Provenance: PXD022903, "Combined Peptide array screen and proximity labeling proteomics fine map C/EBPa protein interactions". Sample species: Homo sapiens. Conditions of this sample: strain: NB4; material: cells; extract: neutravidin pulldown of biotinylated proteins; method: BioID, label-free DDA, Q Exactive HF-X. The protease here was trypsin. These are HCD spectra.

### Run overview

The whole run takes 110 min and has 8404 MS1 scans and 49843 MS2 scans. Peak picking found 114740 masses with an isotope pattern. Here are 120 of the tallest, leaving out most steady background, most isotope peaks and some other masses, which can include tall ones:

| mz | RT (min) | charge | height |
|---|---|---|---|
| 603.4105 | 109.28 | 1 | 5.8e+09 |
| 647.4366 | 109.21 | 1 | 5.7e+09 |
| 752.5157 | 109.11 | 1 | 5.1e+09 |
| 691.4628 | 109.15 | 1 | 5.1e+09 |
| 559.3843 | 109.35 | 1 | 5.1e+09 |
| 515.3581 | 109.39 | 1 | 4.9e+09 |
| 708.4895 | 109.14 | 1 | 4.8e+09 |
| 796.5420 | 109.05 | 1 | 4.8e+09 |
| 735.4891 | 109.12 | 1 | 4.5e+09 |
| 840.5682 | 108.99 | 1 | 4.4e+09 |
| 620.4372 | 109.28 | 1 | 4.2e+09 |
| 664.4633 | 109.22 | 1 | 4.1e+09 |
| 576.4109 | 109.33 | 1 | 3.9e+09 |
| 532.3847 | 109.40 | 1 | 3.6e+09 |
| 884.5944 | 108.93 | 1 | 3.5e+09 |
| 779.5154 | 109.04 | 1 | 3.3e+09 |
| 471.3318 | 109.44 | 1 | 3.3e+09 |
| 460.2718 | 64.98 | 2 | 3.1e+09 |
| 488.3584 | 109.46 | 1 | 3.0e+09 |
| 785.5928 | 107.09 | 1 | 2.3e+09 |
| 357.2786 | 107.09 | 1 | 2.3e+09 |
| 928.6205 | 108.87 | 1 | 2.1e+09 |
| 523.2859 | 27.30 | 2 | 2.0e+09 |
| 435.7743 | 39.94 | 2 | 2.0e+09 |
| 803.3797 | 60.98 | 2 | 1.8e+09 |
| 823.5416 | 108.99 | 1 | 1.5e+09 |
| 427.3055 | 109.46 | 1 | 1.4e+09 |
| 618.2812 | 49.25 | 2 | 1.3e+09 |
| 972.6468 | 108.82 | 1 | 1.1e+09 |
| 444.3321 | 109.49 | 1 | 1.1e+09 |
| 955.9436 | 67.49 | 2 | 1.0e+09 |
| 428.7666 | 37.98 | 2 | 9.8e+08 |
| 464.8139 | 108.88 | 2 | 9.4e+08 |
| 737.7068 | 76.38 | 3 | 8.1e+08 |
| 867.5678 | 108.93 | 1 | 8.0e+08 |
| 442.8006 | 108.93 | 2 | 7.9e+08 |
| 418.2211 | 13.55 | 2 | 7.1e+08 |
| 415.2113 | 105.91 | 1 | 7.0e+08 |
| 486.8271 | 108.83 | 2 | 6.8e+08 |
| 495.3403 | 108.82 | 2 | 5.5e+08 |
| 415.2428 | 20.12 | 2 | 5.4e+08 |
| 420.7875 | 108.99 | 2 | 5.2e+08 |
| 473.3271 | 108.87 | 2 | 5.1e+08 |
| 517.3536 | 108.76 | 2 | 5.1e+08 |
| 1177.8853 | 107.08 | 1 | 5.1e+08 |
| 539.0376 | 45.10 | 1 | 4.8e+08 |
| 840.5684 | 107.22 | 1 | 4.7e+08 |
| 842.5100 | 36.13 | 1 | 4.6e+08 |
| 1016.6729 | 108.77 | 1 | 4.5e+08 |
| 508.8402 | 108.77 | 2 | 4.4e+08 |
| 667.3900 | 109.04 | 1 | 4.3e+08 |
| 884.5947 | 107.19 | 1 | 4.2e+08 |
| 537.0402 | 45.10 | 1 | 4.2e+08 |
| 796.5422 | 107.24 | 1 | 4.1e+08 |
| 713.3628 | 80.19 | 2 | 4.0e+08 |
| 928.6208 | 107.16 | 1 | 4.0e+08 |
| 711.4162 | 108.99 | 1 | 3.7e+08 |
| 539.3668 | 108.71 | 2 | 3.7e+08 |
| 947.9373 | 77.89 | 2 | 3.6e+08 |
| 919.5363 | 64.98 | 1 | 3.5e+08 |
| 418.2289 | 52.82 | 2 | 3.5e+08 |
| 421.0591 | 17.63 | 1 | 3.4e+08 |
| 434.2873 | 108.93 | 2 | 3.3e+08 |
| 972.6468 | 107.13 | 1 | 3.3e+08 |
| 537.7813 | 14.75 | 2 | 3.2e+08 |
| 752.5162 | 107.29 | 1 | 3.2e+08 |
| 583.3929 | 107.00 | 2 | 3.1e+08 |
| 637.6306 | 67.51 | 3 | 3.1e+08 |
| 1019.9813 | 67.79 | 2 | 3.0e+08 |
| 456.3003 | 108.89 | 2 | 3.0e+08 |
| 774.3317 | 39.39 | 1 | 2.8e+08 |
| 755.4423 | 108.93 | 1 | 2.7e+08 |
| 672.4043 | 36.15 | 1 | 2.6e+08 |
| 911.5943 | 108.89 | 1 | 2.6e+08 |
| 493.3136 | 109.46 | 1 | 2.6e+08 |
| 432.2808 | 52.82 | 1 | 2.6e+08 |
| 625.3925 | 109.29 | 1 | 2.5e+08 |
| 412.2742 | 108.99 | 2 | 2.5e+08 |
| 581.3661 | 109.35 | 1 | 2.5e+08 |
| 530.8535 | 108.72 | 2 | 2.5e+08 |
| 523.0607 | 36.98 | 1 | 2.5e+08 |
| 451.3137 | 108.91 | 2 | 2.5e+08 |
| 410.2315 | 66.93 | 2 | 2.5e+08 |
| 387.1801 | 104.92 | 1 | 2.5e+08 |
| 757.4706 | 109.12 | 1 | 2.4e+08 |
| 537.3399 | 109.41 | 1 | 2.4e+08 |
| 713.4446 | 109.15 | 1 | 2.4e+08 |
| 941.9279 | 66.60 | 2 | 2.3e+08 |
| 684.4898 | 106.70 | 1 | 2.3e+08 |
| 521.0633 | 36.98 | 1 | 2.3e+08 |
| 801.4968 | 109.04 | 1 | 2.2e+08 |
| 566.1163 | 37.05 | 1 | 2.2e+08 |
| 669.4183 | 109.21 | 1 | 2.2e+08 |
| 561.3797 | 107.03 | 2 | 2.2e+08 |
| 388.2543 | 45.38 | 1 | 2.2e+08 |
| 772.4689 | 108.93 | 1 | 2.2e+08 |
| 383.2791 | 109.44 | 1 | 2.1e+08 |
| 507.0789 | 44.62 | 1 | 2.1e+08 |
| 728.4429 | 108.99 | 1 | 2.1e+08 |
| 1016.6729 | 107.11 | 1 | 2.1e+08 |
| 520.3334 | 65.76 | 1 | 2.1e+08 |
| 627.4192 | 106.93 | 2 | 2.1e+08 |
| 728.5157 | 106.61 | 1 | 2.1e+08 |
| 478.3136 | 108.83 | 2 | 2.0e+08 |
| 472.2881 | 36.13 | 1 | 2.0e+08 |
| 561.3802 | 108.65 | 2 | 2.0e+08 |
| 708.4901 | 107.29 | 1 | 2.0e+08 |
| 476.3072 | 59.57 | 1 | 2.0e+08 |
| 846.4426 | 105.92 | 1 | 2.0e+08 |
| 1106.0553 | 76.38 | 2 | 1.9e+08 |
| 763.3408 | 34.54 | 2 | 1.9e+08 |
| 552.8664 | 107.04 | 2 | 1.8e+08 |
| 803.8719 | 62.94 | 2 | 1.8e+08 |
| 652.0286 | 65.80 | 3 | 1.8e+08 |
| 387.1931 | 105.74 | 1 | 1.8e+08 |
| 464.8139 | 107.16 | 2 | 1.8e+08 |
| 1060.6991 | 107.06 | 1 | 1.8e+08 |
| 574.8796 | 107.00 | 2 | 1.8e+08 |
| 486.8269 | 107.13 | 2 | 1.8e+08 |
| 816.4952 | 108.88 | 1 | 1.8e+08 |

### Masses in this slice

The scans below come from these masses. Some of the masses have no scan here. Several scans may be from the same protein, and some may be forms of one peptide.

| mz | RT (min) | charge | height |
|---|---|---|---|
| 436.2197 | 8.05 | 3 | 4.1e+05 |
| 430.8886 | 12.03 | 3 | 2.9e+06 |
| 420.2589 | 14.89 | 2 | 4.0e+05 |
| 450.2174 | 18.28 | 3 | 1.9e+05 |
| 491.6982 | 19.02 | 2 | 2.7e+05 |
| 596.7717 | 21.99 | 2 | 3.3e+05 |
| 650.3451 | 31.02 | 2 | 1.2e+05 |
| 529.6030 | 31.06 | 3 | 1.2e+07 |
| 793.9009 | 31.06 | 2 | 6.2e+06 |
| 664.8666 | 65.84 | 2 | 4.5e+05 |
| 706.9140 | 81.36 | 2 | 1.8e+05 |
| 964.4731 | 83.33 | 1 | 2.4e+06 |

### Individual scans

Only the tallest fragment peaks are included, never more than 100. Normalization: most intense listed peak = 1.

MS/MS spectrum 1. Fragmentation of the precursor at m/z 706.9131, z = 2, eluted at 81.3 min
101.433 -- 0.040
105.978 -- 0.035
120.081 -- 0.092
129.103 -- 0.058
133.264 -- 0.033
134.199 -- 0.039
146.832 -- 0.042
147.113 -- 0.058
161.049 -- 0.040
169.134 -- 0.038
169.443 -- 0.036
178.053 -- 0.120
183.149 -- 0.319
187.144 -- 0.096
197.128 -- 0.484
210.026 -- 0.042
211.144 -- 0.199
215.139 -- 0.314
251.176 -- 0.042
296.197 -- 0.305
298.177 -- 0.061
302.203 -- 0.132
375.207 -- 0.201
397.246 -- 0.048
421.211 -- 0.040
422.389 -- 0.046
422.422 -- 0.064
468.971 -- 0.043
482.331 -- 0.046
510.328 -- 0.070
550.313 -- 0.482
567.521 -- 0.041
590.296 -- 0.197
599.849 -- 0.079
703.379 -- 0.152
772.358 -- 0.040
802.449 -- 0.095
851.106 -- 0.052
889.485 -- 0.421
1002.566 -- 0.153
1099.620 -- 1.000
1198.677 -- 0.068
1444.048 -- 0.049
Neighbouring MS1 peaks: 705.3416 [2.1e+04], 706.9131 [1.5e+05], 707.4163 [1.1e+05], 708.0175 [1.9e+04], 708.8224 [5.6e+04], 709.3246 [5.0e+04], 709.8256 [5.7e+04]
Peak assignments:
* 147.11 = y1 +K
* 375.21 = y3 +PM
* 590.30 = y5 +SQ
* 703.38 = y6 +I
* 802.45 = y7 +V
* 889.49 = y8 +S
* 1002.57 = y9 +L
* 1099.62 = y10 +P
* 550.31 = y10^2
* 1198.68 = y11 +V
* 599.85 = y11^2
* 215.14 = b2 +IT
* 129.10 = y1-H2O
* 197.13 = b2-H2O
* 296.20 = b3-H2O
* 187.14 = a2
* 183.15 = int. PL-CO
* 211.14 = int. PL
* 298.18 = int. TVP
* 397.25 = int. VPLS
* 510.33 = int. PLSVI
Top hit: ITVPLSVISQPMK
Conf.: firm
Close rivals: none in contention

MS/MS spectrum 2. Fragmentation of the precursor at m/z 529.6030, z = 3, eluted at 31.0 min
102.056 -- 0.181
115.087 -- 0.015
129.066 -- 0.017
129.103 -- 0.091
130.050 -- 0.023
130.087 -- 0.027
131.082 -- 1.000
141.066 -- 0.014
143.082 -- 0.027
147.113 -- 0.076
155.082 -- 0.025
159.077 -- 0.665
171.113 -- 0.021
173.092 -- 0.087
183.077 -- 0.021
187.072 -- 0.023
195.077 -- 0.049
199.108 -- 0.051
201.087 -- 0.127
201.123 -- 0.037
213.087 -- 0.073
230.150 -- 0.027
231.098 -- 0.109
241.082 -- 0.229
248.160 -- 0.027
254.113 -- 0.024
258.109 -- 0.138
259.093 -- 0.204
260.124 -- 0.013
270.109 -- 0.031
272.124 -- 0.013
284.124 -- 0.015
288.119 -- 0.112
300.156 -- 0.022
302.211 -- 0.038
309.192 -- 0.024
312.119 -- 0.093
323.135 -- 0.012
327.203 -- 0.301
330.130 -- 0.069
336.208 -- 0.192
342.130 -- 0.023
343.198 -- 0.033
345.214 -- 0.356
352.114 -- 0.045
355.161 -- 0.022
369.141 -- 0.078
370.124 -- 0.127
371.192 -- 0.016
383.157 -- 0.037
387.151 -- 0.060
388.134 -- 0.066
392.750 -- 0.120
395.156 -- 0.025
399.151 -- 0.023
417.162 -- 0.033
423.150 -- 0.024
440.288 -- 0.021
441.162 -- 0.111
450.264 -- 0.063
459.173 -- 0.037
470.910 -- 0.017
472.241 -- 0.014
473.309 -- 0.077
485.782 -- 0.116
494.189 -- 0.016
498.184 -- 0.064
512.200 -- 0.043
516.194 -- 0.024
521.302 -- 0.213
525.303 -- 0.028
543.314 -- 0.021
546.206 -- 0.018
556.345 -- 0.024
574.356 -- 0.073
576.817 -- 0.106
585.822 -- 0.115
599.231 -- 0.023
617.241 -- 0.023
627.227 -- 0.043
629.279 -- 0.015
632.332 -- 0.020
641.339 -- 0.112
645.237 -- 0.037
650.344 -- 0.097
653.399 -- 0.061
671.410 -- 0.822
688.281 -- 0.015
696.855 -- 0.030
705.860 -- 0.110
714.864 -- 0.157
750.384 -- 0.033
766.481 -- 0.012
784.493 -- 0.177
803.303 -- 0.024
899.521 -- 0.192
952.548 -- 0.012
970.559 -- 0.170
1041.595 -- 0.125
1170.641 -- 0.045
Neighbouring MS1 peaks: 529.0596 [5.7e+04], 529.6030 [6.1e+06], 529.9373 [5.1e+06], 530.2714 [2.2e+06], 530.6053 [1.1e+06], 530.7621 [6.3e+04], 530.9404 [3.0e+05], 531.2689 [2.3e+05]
Peak assignments:
* 147.11 = y1 +K
* 248.16 = y2 +T
* 345.21 = y3 +P
* 473.31 = y4 +K
* 574.36 = y5 +T
* 671.41 = y6 +P
* 336.21 = y6^2
* 784.49 = y7 +L
* 392.75 = y7^2
* 899.52 = y8 +D
* 450.26 = y8^2
* 970.56 = y9 +A
* 485.78 = y9^2
* 1041.60 = y10 +A
* 521.30 = y10^2
* 1170.64 = y11 +E
* 585.82 = y11^2
* 650.34 = y12^2 +E
* 714.86 = y13^2 +E
* 750.38 = y14^2 +A
* 159.08 = b2 +SA
* 288.12 = b3 +E
* 417.16 = b4 +E
* 546.21 = b5 +E
* 617.24 = b6 +A
* 688.28 = b7 +A
* 803.30 = b8 +D
* 129.10 = y1-H2O
* 130.09 = y1-NH3
* 230.15 = y2-H2O
* 327.20 = y3-H2O
* 556.35 = y5-H2O
* 653.40 = y6-H2O
* 766.48 = y7-H2O
* 952.55 = y9-H2O
* 576.82 = y11-H2O^2
* 641.34 = y12-H2O^2
* 705.86 = y13-H2O^2
* 141.07 = b2-H2O
* 270.11 = b3-H2O
* 399.15 = b4-H2O
* 599.23 = b6-H2O
* 131.08 = a2
* 260.12 = a3
* 115.09 = int. AA-CO
* 143.08 = int. AA
* 171.11 = int. PT-CO
* 173.09 = int. AE-CO
* 183.08 = int. AE-H2O
* 187.07 = int. AD
* 199.11 = int. PT
* 201.09 = int. AE
* 231.10 = int. EE-CO
* 241.08 = int. EE-H2O
* 254.11 = int. EAA-H2O
* 258.11 = int. AAD
* 259.09 = int. EE
* 272.12 = int. EAA
* 300.16 = int. ADL
* 312.12 = int. AEE-H2O
* 330.13 = int. AEE
* 370.12 = int. EEE-H2O
* 371.19 = int. AADL
* 387.15 = int. EAAD
* 388.13 = int. EEE
* 440.29 = int. LPTK
* 459.17 = int. AEEE
* 525.30 = int. PTKPT
* 102.06 = imm. E
Top hit: SAEEEAADLPTKPTK
Conf.: firm
Close rivals: none in contention

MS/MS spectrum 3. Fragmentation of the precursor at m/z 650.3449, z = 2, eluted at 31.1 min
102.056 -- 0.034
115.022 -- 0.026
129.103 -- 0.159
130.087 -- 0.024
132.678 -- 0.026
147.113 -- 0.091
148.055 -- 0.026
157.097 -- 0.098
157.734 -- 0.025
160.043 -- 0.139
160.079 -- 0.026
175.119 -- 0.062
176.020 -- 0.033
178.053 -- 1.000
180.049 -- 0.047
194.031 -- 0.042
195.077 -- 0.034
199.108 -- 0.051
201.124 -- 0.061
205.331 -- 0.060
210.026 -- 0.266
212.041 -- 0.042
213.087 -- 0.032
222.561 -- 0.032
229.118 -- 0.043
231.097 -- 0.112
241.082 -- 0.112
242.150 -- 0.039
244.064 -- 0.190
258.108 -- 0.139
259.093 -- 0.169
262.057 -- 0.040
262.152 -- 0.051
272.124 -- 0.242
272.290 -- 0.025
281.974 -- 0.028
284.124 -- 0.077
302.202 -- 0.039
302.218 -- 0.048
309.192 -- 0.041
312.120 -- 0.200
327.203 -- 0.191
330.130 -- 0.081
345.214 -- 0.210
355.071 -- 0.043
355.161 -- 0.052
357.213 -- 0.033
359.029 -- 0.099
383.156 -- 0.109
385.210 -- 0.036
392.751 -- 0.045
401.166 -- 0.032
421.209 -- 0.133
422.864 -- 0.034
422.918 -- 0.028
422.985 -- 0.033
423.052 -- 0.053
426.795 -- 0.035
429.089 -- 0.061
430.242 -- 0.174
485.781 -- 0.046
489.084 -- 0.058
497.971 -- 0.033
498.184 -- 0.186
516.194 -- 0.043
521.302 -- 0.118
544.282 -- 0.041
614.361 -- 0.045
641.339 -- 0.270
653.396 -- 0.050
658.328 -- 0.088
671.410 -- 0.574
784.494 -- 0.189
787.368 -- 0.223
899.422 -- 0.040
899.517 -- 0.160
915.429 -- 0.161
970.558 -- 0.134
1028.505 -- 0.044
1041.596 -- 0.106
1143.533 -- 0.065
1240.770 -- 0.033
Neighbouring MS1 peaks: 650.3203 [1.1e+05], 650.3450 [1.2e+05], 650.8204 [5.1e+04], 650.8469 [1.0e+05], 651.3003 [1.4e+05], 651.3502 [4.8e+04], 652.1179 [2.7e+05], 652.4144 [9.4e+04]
Relative to scan 2, the neutral mass is about 287.11 Da lighter. Shared peaks include that scan's y6, y7, y7^2, y8, y9, y9^2, y10 and y10^2. Moved by the same mass: scan 2's b5 to 259.09 (b2 here), b6 to 330.13 (b3 here), b7 to 401.17 (b4 here), b8 to 516.19 (b5 here).
Peak assignments:
* 147.11 = y1 +K
* 345.21 = y3 +PT
* 671.41 = y6 +PTK
* 784.49 = y7 +L
* 392.75 = y7^2
* 899.52 = y8 +D
* 970.56 = y9 +A
* 485.78 = y9^2
* 1041.60 = y10 +A
* 521.30 = y10^2
* 259.09 = b2 +EE
* 330.13 = b3 +A
* 401.17 = b4 +A
* 516.19 = b5 +D
* 129.10 = y1-H2O
* 130.09 = y1-NH3
* 327.20 = y3-H2O
* 653.40 = y6-H2O
* 241.08 = b2-H2O
* 312.12 = b3-H2O
* 383.16 = b4-H2O
* 498.18 = b5-H2O
* 102.06 = a1
* 231.10 = a2
* 641.34 = parent-H2O^2
* 199.11 = int. PT
* 201.12 = int. DL-CO
* 229.12 = int. DL
* 258.11 = int. AAD
* 272.12 = int. EAA
Top hit: EEAADLPTKPTK
Conf.: firm
Close rivals: none in contention

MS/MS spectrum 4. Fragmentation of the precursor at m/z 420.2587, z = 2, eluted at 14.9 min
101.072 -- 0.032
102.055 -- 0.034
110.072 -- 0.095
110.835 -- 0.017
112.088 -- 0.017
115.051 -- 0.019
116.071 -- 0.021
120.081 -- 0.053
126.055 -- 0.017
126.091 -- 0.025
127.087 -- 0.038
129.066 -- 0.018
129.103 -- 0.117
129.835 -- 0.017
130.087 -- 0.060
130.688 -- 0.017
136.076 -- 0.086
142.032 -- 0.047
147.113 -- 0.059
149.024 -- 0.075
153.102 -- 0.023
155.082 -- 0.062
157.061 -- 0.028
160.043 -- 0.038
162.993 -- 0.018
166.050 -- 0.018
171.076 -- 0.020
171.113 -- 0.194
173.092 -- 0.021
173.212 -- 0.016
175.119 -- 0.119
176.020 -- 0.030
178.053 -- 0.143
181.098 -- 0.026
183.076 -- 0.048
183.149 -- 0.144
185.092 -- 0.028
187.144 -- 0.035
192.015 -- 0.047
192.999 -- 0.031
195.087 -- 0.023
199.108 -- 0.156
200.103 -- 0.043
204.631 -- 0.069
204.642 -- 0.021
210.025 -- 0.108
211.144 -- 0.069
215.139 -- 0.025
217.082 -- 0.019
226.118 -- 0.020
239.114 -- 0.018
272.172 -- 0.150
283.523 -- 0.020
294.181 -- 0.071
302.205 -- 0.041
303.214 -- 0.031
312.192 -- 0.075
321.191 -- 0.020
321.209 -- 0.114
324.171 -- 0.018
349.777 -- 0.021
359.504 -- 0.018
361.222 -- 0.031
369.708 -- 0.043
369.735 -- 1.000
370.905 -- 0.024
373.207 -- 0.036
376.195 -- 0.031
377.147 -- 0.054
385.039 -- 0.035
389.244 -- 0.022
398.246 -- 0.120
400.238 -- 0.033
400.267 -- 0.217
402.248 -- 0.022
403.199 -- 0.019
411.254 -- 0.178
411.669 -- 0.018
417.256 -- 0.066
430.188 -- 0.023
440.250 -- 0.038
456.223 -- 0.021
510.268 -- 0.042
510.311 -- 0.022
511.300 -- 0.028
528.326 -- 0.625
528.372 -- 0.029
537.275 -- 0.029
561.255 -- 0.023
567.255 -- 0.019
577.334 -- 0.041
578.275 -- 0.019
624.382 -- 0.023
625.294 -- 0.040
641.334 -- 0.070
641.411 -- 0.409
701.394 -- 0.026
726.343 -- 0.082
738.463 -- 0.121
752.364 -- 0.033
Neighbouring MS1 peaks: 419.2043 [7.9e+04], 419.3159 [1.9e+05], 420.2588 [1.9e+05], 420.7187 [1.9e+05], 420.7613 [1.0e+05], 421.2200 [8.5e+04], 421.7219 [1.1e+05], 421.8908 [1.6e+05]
Peak assignments:
* 147.11 = y1 +K
* 303.21 = y2 +R
* 400.27 = y3 +P
* 528.33 = y4 +Q
* 641.41 = y5 +L
* 321.21 = y5^2
* 738.46 = y6 +P
* 369.74 = y6^2
* 199.11 = b2 +TP
* 312.19 = b3 +L
* 440.25 = b4 +Q
* 129.10 = y1-H2O
* 130.09 = y1-NH3
* 511.30 = y4-NH3
* 624.38 = y5-NH3
* 361.22 = y6-NH3^2
* 181.10 = b2-H2O
* 294.18 = b3-H2O
* 171.11 = a2
* 411.25 = parent-H2O^2
* 183.15 = int. PL-CO
* 211.14 = int. PL
* 226.12 = int. QP
* 101.07 = imm. Q
* 112.09 = imm. R-NH3
Top hit: TPLQPRK
Conf.: fair
Close rivals: none in contention

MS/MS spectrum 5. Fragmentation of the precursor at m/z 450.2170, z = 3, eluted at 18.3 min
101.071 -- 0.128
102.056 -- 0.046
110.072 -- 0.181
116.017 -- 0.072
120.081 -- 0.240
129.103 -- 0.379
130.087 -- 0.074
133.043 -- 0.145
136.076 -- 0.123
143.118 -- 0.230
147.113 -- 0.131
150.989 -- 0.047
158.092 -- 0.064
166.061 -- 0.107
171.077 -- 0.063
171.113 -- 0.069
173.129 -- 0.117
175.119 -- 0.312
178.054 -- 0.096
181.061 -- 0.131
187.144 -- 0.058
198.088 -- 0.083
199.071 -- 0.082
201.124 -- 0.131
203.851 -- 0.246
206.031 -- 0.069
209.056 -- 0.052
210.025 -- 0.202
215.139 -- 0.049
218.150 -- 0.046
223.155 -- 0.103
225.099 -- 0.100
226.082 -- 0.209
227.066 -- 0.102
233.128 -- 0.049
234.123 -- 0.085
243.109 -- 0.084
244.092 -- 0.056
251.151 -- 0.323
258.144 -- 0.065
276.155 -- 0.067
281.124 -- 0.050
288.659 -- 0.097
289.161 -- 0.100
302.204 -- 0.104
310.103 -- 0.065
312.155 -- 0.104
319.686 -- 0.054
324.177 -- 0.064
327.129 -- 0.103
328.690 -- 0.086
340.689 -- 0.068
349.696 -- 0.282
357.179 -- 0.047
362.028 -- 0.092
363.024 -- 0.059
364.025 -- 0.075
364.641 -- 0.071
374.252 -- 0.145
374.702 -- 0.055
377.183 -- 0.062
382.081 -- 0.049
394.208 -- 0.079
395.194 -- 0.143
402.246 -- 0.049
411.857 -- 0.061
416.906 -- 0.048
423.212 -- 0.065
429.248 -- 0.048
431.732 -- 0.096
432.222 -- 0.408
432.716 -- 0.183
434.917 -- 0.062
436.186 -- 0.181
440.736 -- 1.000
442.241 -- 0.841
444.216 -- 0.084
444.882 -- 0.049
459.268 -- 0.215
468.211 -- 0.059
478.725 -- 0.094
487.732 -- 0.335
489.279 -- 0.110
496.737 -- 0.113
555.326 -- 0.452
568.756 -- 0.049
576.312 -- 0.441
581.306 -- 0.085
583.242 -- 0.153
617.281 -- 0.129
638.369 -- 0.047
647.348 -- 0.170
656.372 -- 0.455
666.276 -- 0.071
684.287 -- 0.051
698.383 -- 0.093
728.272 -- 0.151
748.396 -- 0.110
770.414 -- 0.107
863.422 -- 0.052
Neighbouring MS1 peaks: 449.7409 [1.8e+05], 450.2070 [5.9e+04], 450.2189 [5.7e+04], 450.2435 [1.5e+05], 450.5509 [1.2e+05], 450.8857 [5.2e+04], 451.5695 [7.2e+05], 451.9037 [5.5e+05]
Peak assignments:
* 175.12 = y1 +R
* 374.25 = y3 +AK
* 489.28 = y4 +D
* 576.31 = y5 +S
* 288.66 = y5^2
* 647.35 = y6 +A
* 324.18 = y6^2
* 748.40 = y7 +T
* 374.70 = y7^2
* 863.42 = y8 +D
* 496.74 = y9^2 +E
* 244.09 = b2 +QD
* 357.18 = b3 +I
* 158.09 = y1-NH3
* 423.21 = y8-H2O^2
* 487.73 = y9-H2O^2
* 226.08 = b2-H2O
* 227.07 = b2-NH3
* 468.21 = b4-H2O
* 583.24 = b5-H2O
* 684.29 = b6-H2O
* 101.07 = a1
* 444.22 = parent-H2O^3
* 102.06 = imm. E
Top hit: QDIEDTASDAKR
Conf.: firm
Close rivals: none in contention

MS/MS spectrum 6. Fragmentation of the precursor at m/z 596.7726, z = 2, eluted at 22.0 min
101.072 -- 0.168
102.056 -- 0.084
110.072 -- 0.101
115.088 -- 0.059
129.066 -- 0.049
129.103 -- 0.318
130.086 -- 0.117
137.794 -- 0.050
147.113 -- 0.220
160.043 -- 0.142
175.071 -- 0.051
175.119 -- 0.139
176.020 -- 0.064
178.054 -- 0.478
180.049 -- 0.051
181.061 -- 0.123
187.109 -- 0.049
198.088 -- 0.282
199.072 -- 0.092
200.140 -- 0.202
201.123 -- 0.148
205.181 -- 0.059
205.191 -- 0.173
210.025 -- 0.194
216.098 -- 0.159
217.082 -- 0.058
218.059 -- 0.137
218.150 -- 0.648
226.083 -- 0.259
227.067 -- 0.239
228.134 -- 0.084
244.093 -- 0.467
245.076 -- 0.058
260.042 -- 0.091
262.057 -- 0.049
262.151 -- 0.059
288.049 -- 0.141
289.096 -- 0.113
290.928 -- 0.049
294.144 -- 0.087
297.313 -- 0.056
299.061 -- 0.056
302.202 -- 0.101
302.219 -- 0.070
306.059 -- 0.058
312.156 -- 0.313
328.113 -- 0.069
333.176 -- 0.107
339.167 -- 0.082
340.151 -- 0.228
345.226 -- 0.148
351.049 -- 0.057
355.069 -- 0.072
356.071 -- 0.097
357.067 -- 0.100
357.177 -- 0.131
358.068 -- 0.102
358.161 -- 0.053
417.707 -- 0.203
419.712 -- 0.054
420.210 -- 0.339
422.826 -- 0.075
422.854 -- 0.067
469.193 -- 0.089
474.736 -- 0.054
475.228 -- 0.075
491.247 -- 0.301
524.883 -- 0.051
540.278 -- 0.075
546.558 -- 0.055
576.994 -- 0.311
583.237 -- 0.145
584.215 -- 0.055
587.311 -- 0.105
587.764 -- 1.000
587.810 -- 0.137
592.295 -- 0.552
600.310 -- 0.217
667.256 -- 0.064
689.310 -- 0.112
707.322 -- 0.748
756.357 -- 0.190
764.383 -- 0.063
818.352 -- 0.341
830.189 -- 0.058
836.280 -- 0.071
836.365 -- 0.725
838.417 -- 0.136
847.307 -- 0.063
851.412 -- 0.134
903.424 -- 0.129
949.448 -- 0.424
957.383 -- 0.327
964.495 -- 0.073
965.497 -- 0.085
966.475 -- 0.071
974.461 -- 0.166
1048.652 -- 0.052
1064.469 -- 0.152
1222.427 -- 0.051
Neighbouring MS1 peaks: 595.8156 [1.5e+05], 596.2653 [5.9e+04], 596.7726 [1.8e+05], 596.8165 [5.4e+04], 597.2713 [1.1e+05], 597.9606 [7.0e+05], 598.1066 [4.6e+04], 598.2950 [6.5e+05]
Relative to scan 5, this peptide measures about 156.10 Da lighter. Shared peaks include that scan's b2 and b3. Shifted by that mass: that scan's y3 to 218.15 (y2 here), y4 to 333.18 (y3 here), y5 to 420.21 (y4 here), y6 to 491.25 (y5 here), y7 to 592.30 (y6 here).
Peak assignments:
* 147.11 = y1 +K
* 218.15 = y2 +A
* 333.18 = y3 +D
* 420.21 = y4 +S
* 491.25 = y5 +A
* 592.30 = y6 +T
* 707.32 = y7 +D
* 836.37 = y8 +E
* 949.45 = y9 +I
* 475.23 = y9^2
* 1064.47 = y10 +D
* 244.09 = b2 +QD
* 357.18 = b3 +I
* 129.10 = y1-H2O
* 130.09 = y1-NH3
* 200.14 = y2-H2O
* 201.12 = y2-NH3
* 689.31 = y7-H2O
* 818.35 = y8-H2O
* 226.08 = b2-H2O
* 227.07 = b2-NH3
* 339.17 = b3-H2O
* 340.15 = b3-NH3
* 469.19 = b4-NH3
* 583.24 = b5-H2O
* 584.22 = b5-NH3
* 957.38 = b9-H2O
* 101.07 = a1
* 216.10 = a2
* 587.76 = parent-H2O^2
* 199.07 = int. DT-H2O
* 217.08 = int. DT
* 245.08 = int. ED
* 358.16 = int. DIE
* 102.06 = imm. E
Top hit: QDIEDTASDAK
Conf.: firm
Close rivals: none in contention

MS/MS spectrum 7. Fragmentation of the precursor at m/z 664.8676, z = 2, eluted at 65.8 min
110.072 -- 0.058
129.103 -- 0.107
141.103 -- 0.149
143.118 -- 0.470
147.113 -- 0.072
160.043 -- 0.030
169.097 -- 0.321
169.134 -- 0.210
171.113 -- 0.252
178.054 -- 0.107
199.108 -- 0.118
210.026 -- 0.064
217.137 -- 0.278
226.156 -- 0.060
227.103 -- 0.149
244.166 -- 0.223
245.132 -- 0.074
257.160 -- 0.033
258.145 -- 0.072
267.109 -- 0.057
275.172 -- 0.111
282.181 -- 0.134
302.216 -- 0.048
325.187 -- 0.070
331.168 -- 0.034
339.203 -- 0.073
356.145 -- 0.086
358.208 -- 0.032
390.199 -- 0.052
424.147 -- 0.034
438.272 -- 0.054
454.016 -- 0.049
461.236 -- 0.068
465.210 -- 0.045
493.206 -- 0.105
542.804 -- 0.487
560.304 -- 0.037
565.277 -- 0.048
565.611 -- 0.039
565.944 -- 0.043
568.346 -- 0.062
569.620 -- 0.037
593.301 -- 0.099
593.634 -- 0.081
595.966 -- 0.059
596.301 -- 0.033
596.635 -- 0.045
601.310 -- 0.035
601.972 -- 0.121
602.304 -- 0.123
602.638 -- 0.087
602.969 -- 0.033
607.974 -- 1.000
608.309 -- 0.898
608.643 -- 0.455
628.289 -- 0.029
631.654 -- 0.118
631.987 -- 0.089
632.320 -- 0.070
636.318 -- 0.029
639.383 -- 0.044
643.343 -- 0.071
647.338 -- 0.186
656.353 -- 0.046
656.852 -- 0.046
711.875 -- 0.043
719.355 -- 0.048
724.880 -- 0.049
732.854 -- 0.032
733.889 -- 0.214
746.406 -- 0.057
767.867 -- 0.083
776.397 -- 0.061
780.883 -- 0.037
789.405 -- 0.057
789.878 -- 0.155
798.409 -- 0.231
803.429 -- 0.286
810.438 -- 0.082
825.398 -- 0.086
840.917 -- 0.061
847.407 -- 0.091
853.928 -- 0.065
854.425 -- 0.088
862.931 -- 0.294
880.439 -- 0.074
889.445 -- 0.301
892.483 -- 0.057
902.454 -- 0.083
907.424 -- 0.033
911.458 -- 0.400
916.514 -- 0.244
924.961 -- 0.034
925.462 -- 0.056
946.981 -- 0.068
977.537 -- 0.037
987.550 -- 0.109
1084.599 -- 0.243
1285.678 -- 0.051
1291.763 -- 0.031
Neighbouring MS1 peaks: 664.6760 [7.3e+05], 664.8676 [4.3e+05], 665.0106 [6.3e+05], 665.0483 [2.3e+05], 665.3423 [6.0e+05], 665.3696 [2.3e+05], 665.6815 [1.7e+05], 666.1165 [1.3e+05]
Peak assignments:
* 147.11 = y1 +K
* 275.17 = y2 +Q
* 390.20 = y3 +D
* 461.24 = y4 +A
* 560.30 = y5 +V
* 647.34 = y6 +S
* 746.41 = y7 +V
* 803.43 = y8 +G
* 916.51 = y9 +L
* 987.55 = y10 +A
* 1084.60 = y11 +P
* 542.80 = y11^2
* 245.13 = b2 +LM
* 129.10 = y1-H2O
* 257.16 = y2-H2O
* 258.15 = y2-NH3
* 217.14 = a2
* 656.35 = parent-NH3^2
* 656.85 = parent-NH3^2 M+1
Top hit: LMPALGVSVADQK
Conf.: firm
Close rivals: none in contention

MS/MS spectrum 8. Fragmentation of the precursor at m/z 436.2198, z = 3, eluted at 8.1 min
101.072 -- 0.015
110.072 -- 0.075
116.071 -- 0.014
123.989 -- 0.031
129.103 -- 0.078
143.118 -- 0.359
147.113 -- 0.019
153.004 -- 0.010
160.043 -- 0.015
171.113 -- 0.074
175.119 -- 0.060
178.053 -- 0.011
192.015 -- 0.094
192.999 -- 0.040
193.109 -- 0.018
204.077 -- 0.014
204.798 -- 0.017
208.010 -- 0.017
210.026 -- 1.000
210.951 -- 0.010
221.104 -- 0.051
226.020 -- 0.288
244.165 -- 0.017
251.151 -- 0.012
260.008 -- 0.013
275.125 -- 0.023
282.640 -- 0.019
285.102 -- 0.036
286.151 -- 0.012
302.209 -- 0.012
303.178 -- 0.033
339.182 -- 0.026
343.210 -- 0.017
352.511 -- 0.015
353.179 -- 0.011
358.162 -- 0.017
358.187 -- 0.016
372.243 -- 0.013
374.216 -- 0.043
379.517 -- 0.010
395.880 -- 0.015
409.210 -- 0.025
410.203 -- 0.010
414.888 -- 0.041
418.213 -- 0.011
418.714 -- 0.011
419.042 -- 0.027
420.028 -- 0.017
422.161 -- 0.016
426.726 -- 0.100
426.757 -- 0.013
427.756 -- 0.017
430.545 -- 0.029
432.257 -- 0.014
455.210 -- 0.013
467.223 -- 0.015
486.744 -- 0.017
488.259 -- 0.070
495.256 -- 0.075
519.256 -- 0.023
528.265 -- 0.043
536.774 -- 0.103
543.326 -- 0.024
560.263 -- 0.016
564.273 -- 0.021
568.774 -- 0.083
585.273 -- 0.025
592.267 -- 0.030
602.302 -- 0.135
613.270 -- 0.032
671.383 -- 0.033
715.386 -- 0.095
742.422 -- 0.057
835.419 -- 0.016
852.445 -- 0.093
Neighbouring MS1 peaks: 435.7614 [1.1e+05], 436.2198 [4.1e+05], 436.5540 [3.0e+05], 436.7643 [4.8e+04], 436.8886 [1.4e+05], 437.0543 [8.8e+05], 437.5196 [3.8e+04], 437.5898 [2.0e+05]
Peak assignments:
* 175.12 = y1 +R
* 303.18 = y2 +Q
* 374.22 = y3 +A
* 488.26 = y4 +N
* 602.30 = y5 +N
* 715.39 = y6 +L
* 852.45 = y7 +H
* 426.73 = y7^2
* 495.26 = y8^2 +H
* 568.77 = y9^2 +M(+15.99)
* 379.52 = y9^3
* 171.11 = b2 +GL
* 455.21 = b4 +M(+15.99)H
* 592.27 = b5 +H
* 353.18 = b6^2 +L
* 410.20 = b7^2 +N
* 467.22 = b8^2 +N
* 286.15 = y2-NH3
* 585.27 = y5-NH3
* 835.42 = y7-NH3
* 418.21 = y7-NH3^2
* 486.74 = y8-NH3^2
* 536.77 = y9-CH4SO^2
* 560.26 = y9-NH3^2
* 528.27 = b5-CH4SO
* 143.12 = a2
* 564.27 = a5
* 414.89 = parent-CH4SO^3
* 430.55 = parent-NH3^3
* 422.16 = int. M(+15.99)HH
* 101.07 = imm. Q
* 110.07 = imm. H
* 418.71 = y7-NH3^2 M+1
Top hit: GLM(+15.99)HHLNNAQR
Conf.: firm
Close rivals: none in contention
Probable co-eluting peptide: KAQSIPAR, charge 2, m/z 435.76; its peaks: y3 343.21, y5 543.33, y6 671.38, y7 742.42

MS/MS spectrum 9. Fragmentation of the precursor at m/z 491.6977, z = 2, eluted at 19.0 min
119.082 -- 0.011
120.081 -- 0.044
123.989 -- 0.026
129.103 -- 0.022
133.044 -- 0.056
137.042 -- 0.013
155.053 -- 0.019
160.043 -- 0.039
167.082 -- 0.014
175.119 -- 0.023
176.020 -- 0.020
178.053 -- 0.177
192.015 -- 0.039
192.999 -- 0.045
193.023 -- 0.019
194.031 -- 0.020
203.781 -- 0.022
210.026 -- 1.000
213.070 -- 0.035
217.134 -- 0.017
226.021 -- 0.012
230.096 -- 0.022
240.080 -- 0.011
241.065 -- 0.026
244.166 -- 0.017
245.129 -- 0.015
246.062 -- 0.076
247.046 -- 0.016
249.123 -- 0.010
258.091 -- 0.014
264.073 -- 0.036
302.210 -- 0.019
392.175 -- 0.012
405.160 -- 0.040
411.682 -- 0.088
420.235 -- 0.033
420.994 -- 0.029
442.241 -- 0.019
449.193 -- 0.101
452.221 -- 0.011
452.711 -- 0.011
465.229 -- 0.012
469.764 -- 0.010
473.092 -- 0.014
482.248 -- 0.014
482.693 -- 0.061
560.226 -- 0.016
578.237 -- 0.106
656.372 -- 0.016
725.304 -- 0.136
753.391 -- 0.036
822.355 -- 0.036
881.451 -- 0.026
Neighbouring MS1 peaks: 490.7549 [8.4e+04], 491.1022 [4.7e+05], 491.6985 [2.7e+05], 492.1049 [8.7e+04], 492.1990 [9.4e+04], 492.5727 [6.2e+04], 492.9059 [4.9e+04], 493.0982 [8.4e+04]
Peak assignments:
* 175.12 = y1 +R
* 392.18 = y3 +C(+57.02)G
* 449.19 = y4 +G
* 578.24 = y5 +E
* 725.30 = y6 +F
* 822.36 = y7 +P
* 411.68 = y7^2
* 258.09 = b2 +C(+57.02)P
* 405.16 = b3 +F
* 560.23 = y5-H2O
* 240.08 = b2-H2O
* 133.04 = a1
* 230.10 = a2
* 482.69 = parent-H2O^2
* 120.08 = imm. F
Top hit: C(+57.02)PFEGC(+57.02)GR
Conf.: firm
Close rivals: none in contention

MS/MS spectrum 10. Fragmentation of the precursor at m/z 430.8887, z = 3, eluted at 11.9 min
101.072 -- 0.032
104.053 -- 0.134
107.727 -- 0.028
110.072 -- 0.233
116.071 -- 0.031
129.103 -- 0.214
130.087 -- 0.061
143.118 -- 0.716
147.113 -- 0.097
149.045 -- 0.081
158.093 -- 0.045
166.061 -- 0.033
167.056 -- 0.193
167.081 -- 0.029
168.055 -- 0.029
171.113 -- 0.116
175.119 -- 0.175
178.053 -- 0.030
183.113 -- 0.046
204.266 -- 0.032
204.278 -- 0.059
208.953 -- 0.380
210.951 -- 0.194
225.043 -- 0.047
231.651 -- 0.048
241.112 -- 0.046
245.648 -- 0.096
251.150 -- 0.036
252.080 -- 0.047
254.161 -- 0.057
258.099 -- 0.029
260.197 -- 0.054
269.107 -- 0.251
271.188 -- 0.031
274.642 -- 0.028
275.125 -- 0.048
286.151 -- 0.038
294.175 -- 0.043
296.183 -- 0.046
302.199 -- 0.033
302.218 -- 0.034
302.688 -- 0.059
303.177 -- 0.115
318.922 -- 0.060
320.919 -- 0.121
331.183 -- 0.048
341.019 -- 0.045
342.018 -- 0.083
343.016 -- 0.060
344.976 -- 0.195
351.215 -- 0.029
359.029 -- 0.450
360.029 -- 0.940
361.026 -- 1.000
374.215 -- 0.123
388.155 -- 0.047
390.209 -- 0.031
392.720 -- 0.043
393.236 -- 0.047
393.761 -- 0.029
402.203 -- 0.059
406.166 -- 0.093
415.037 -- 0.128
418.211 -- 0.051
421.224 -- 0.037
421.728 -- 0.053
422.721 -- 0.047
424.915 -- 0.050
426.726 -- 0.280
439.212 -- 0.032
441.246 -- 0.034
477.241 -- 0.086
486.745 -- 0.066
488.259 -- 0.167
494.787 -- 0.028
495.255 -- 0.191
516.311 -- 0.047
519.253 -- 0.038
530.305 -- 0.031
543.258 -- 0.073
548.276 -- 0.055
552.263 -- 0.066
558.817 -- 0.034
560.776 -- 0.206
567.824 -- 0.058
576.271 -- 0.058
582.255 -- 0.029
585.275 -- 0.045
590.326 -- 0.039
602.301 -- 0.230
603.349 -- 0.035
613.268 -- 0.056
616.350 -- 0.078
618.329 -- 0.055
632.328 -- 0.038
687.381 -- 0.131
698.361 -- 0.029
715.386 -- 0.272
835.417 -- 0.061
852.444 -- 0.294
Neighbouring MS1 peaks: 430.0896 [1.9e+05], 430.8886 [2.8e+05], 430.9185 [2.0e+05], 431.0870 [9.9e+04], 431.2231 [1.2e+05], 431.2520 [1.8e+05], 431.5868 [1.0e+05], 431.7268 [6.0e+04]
Against scan 8, the neutral mass is about 15.99 Da lighter. Recurring here: that scan's y2, y3, y4, y5, y6, y7, y7^2 and y8^2. Shifted by that mass, divided by the ion's charge: that scan's b4 to 439.21, b5 to 576.27, b7^2 to 402.20, y9^2 to 560.78.
Peak assignments:
* 175.12 = y1 +R
* 303.18 = y2 +Q
* 374.22 = y3 +A
* 488.26 = y4 +N
* 602.30 = y5 +N
* 715.39 = y6 +L
* 852.44 = y7 +H
* 426.73 = y7^2
* 495.26 = y8^2 +H
* 560.78 = y9^2 +M
* 171.11 = b2 +GL
* 439.21 = b4 +MH
* 576.27 = b5 +H
* 402.20 = b7^2 +LN
* 158.09 = y1-NH3
* 286.15 = y2-NH3
* 585.28 = y5-NH3
* 698.36 = y6-NH3
* 835.42 = y7-NH3
* 418.21 = y7-NH3^2
* 486.75 = y8-NH3^2
* 552.26 = y9-NH3^2
* 143.12 = a2
* 548.28 = a5
* 406.17 = int. MHH
* 519.25 = int. LMHH
* 101.07 = imm. Q
* 104.05 = imm. M
* 110.07 = imm. H
Top hit: GLMHHLNNAQR
Conf.: firm
Close rivals: none in contention
Probable co-eluting peptide: RRPPPPLSSAGR, charge 3, m/z 430.92; its peaks: y4 390.21, y5 477.24, y6 590.33, y7 687.38

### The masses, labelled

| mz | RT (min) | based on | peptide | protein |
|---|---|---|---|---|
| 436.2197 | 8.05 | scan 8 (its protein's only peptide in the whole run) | GLM(+15.99)HHLNNAQR | MEF2D (rests on one peptide) |
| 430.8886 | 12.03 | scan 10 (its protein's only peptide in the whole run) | GLMHHLNNAQR | MEF2D (rests on one peptide) |
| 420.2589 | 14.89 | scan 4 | TPLQPRK (uncertain) | - |
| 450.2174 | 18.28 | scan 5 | QDIEDTASDAKR | RFX5 |
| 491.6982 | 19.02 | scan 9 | C(+57.02)PFEGC(+57.02)GR | ZNF143 (or a close relative) |
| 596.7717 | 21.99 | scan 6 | QDIEDTASDAK | RFX5 |
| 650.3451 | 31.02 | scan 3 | EEAADLPTKPTK | PCNP |
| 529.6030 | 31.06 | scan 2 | SAEEEAADLPTKPTK | PCNP |
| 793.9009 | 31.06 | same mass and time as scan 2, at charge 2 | SAEEEAADLPTKPTK | PCNP |
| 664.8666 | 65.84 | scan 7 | LMPALGVSVADQK | NFRKB |
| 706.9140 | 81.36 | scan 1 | ITVPLSVISQPMK | NFRKB |
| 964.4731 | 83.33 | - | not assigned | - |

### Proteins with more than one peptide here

- Scans 1 and 7: 2 peptides of Nuclear factor related to kappa-B-binding protein (NFRKB, Q6P4R8). These scans cover residues 1060-1072 and 1184-1196 of its 1299 residues.
- Scans 2 and 3: 2 peptides of PEST proteolytic signal-containing nuclear protein (PCNP, Q8WW12). These scans cover residues 53-67 of its 178 residues.
- Scans 5 and 6: 2 peptides of DNA-binding protein RFX5 (RFX5, P48382). These scans cover residues 453-464 of its 616 residues.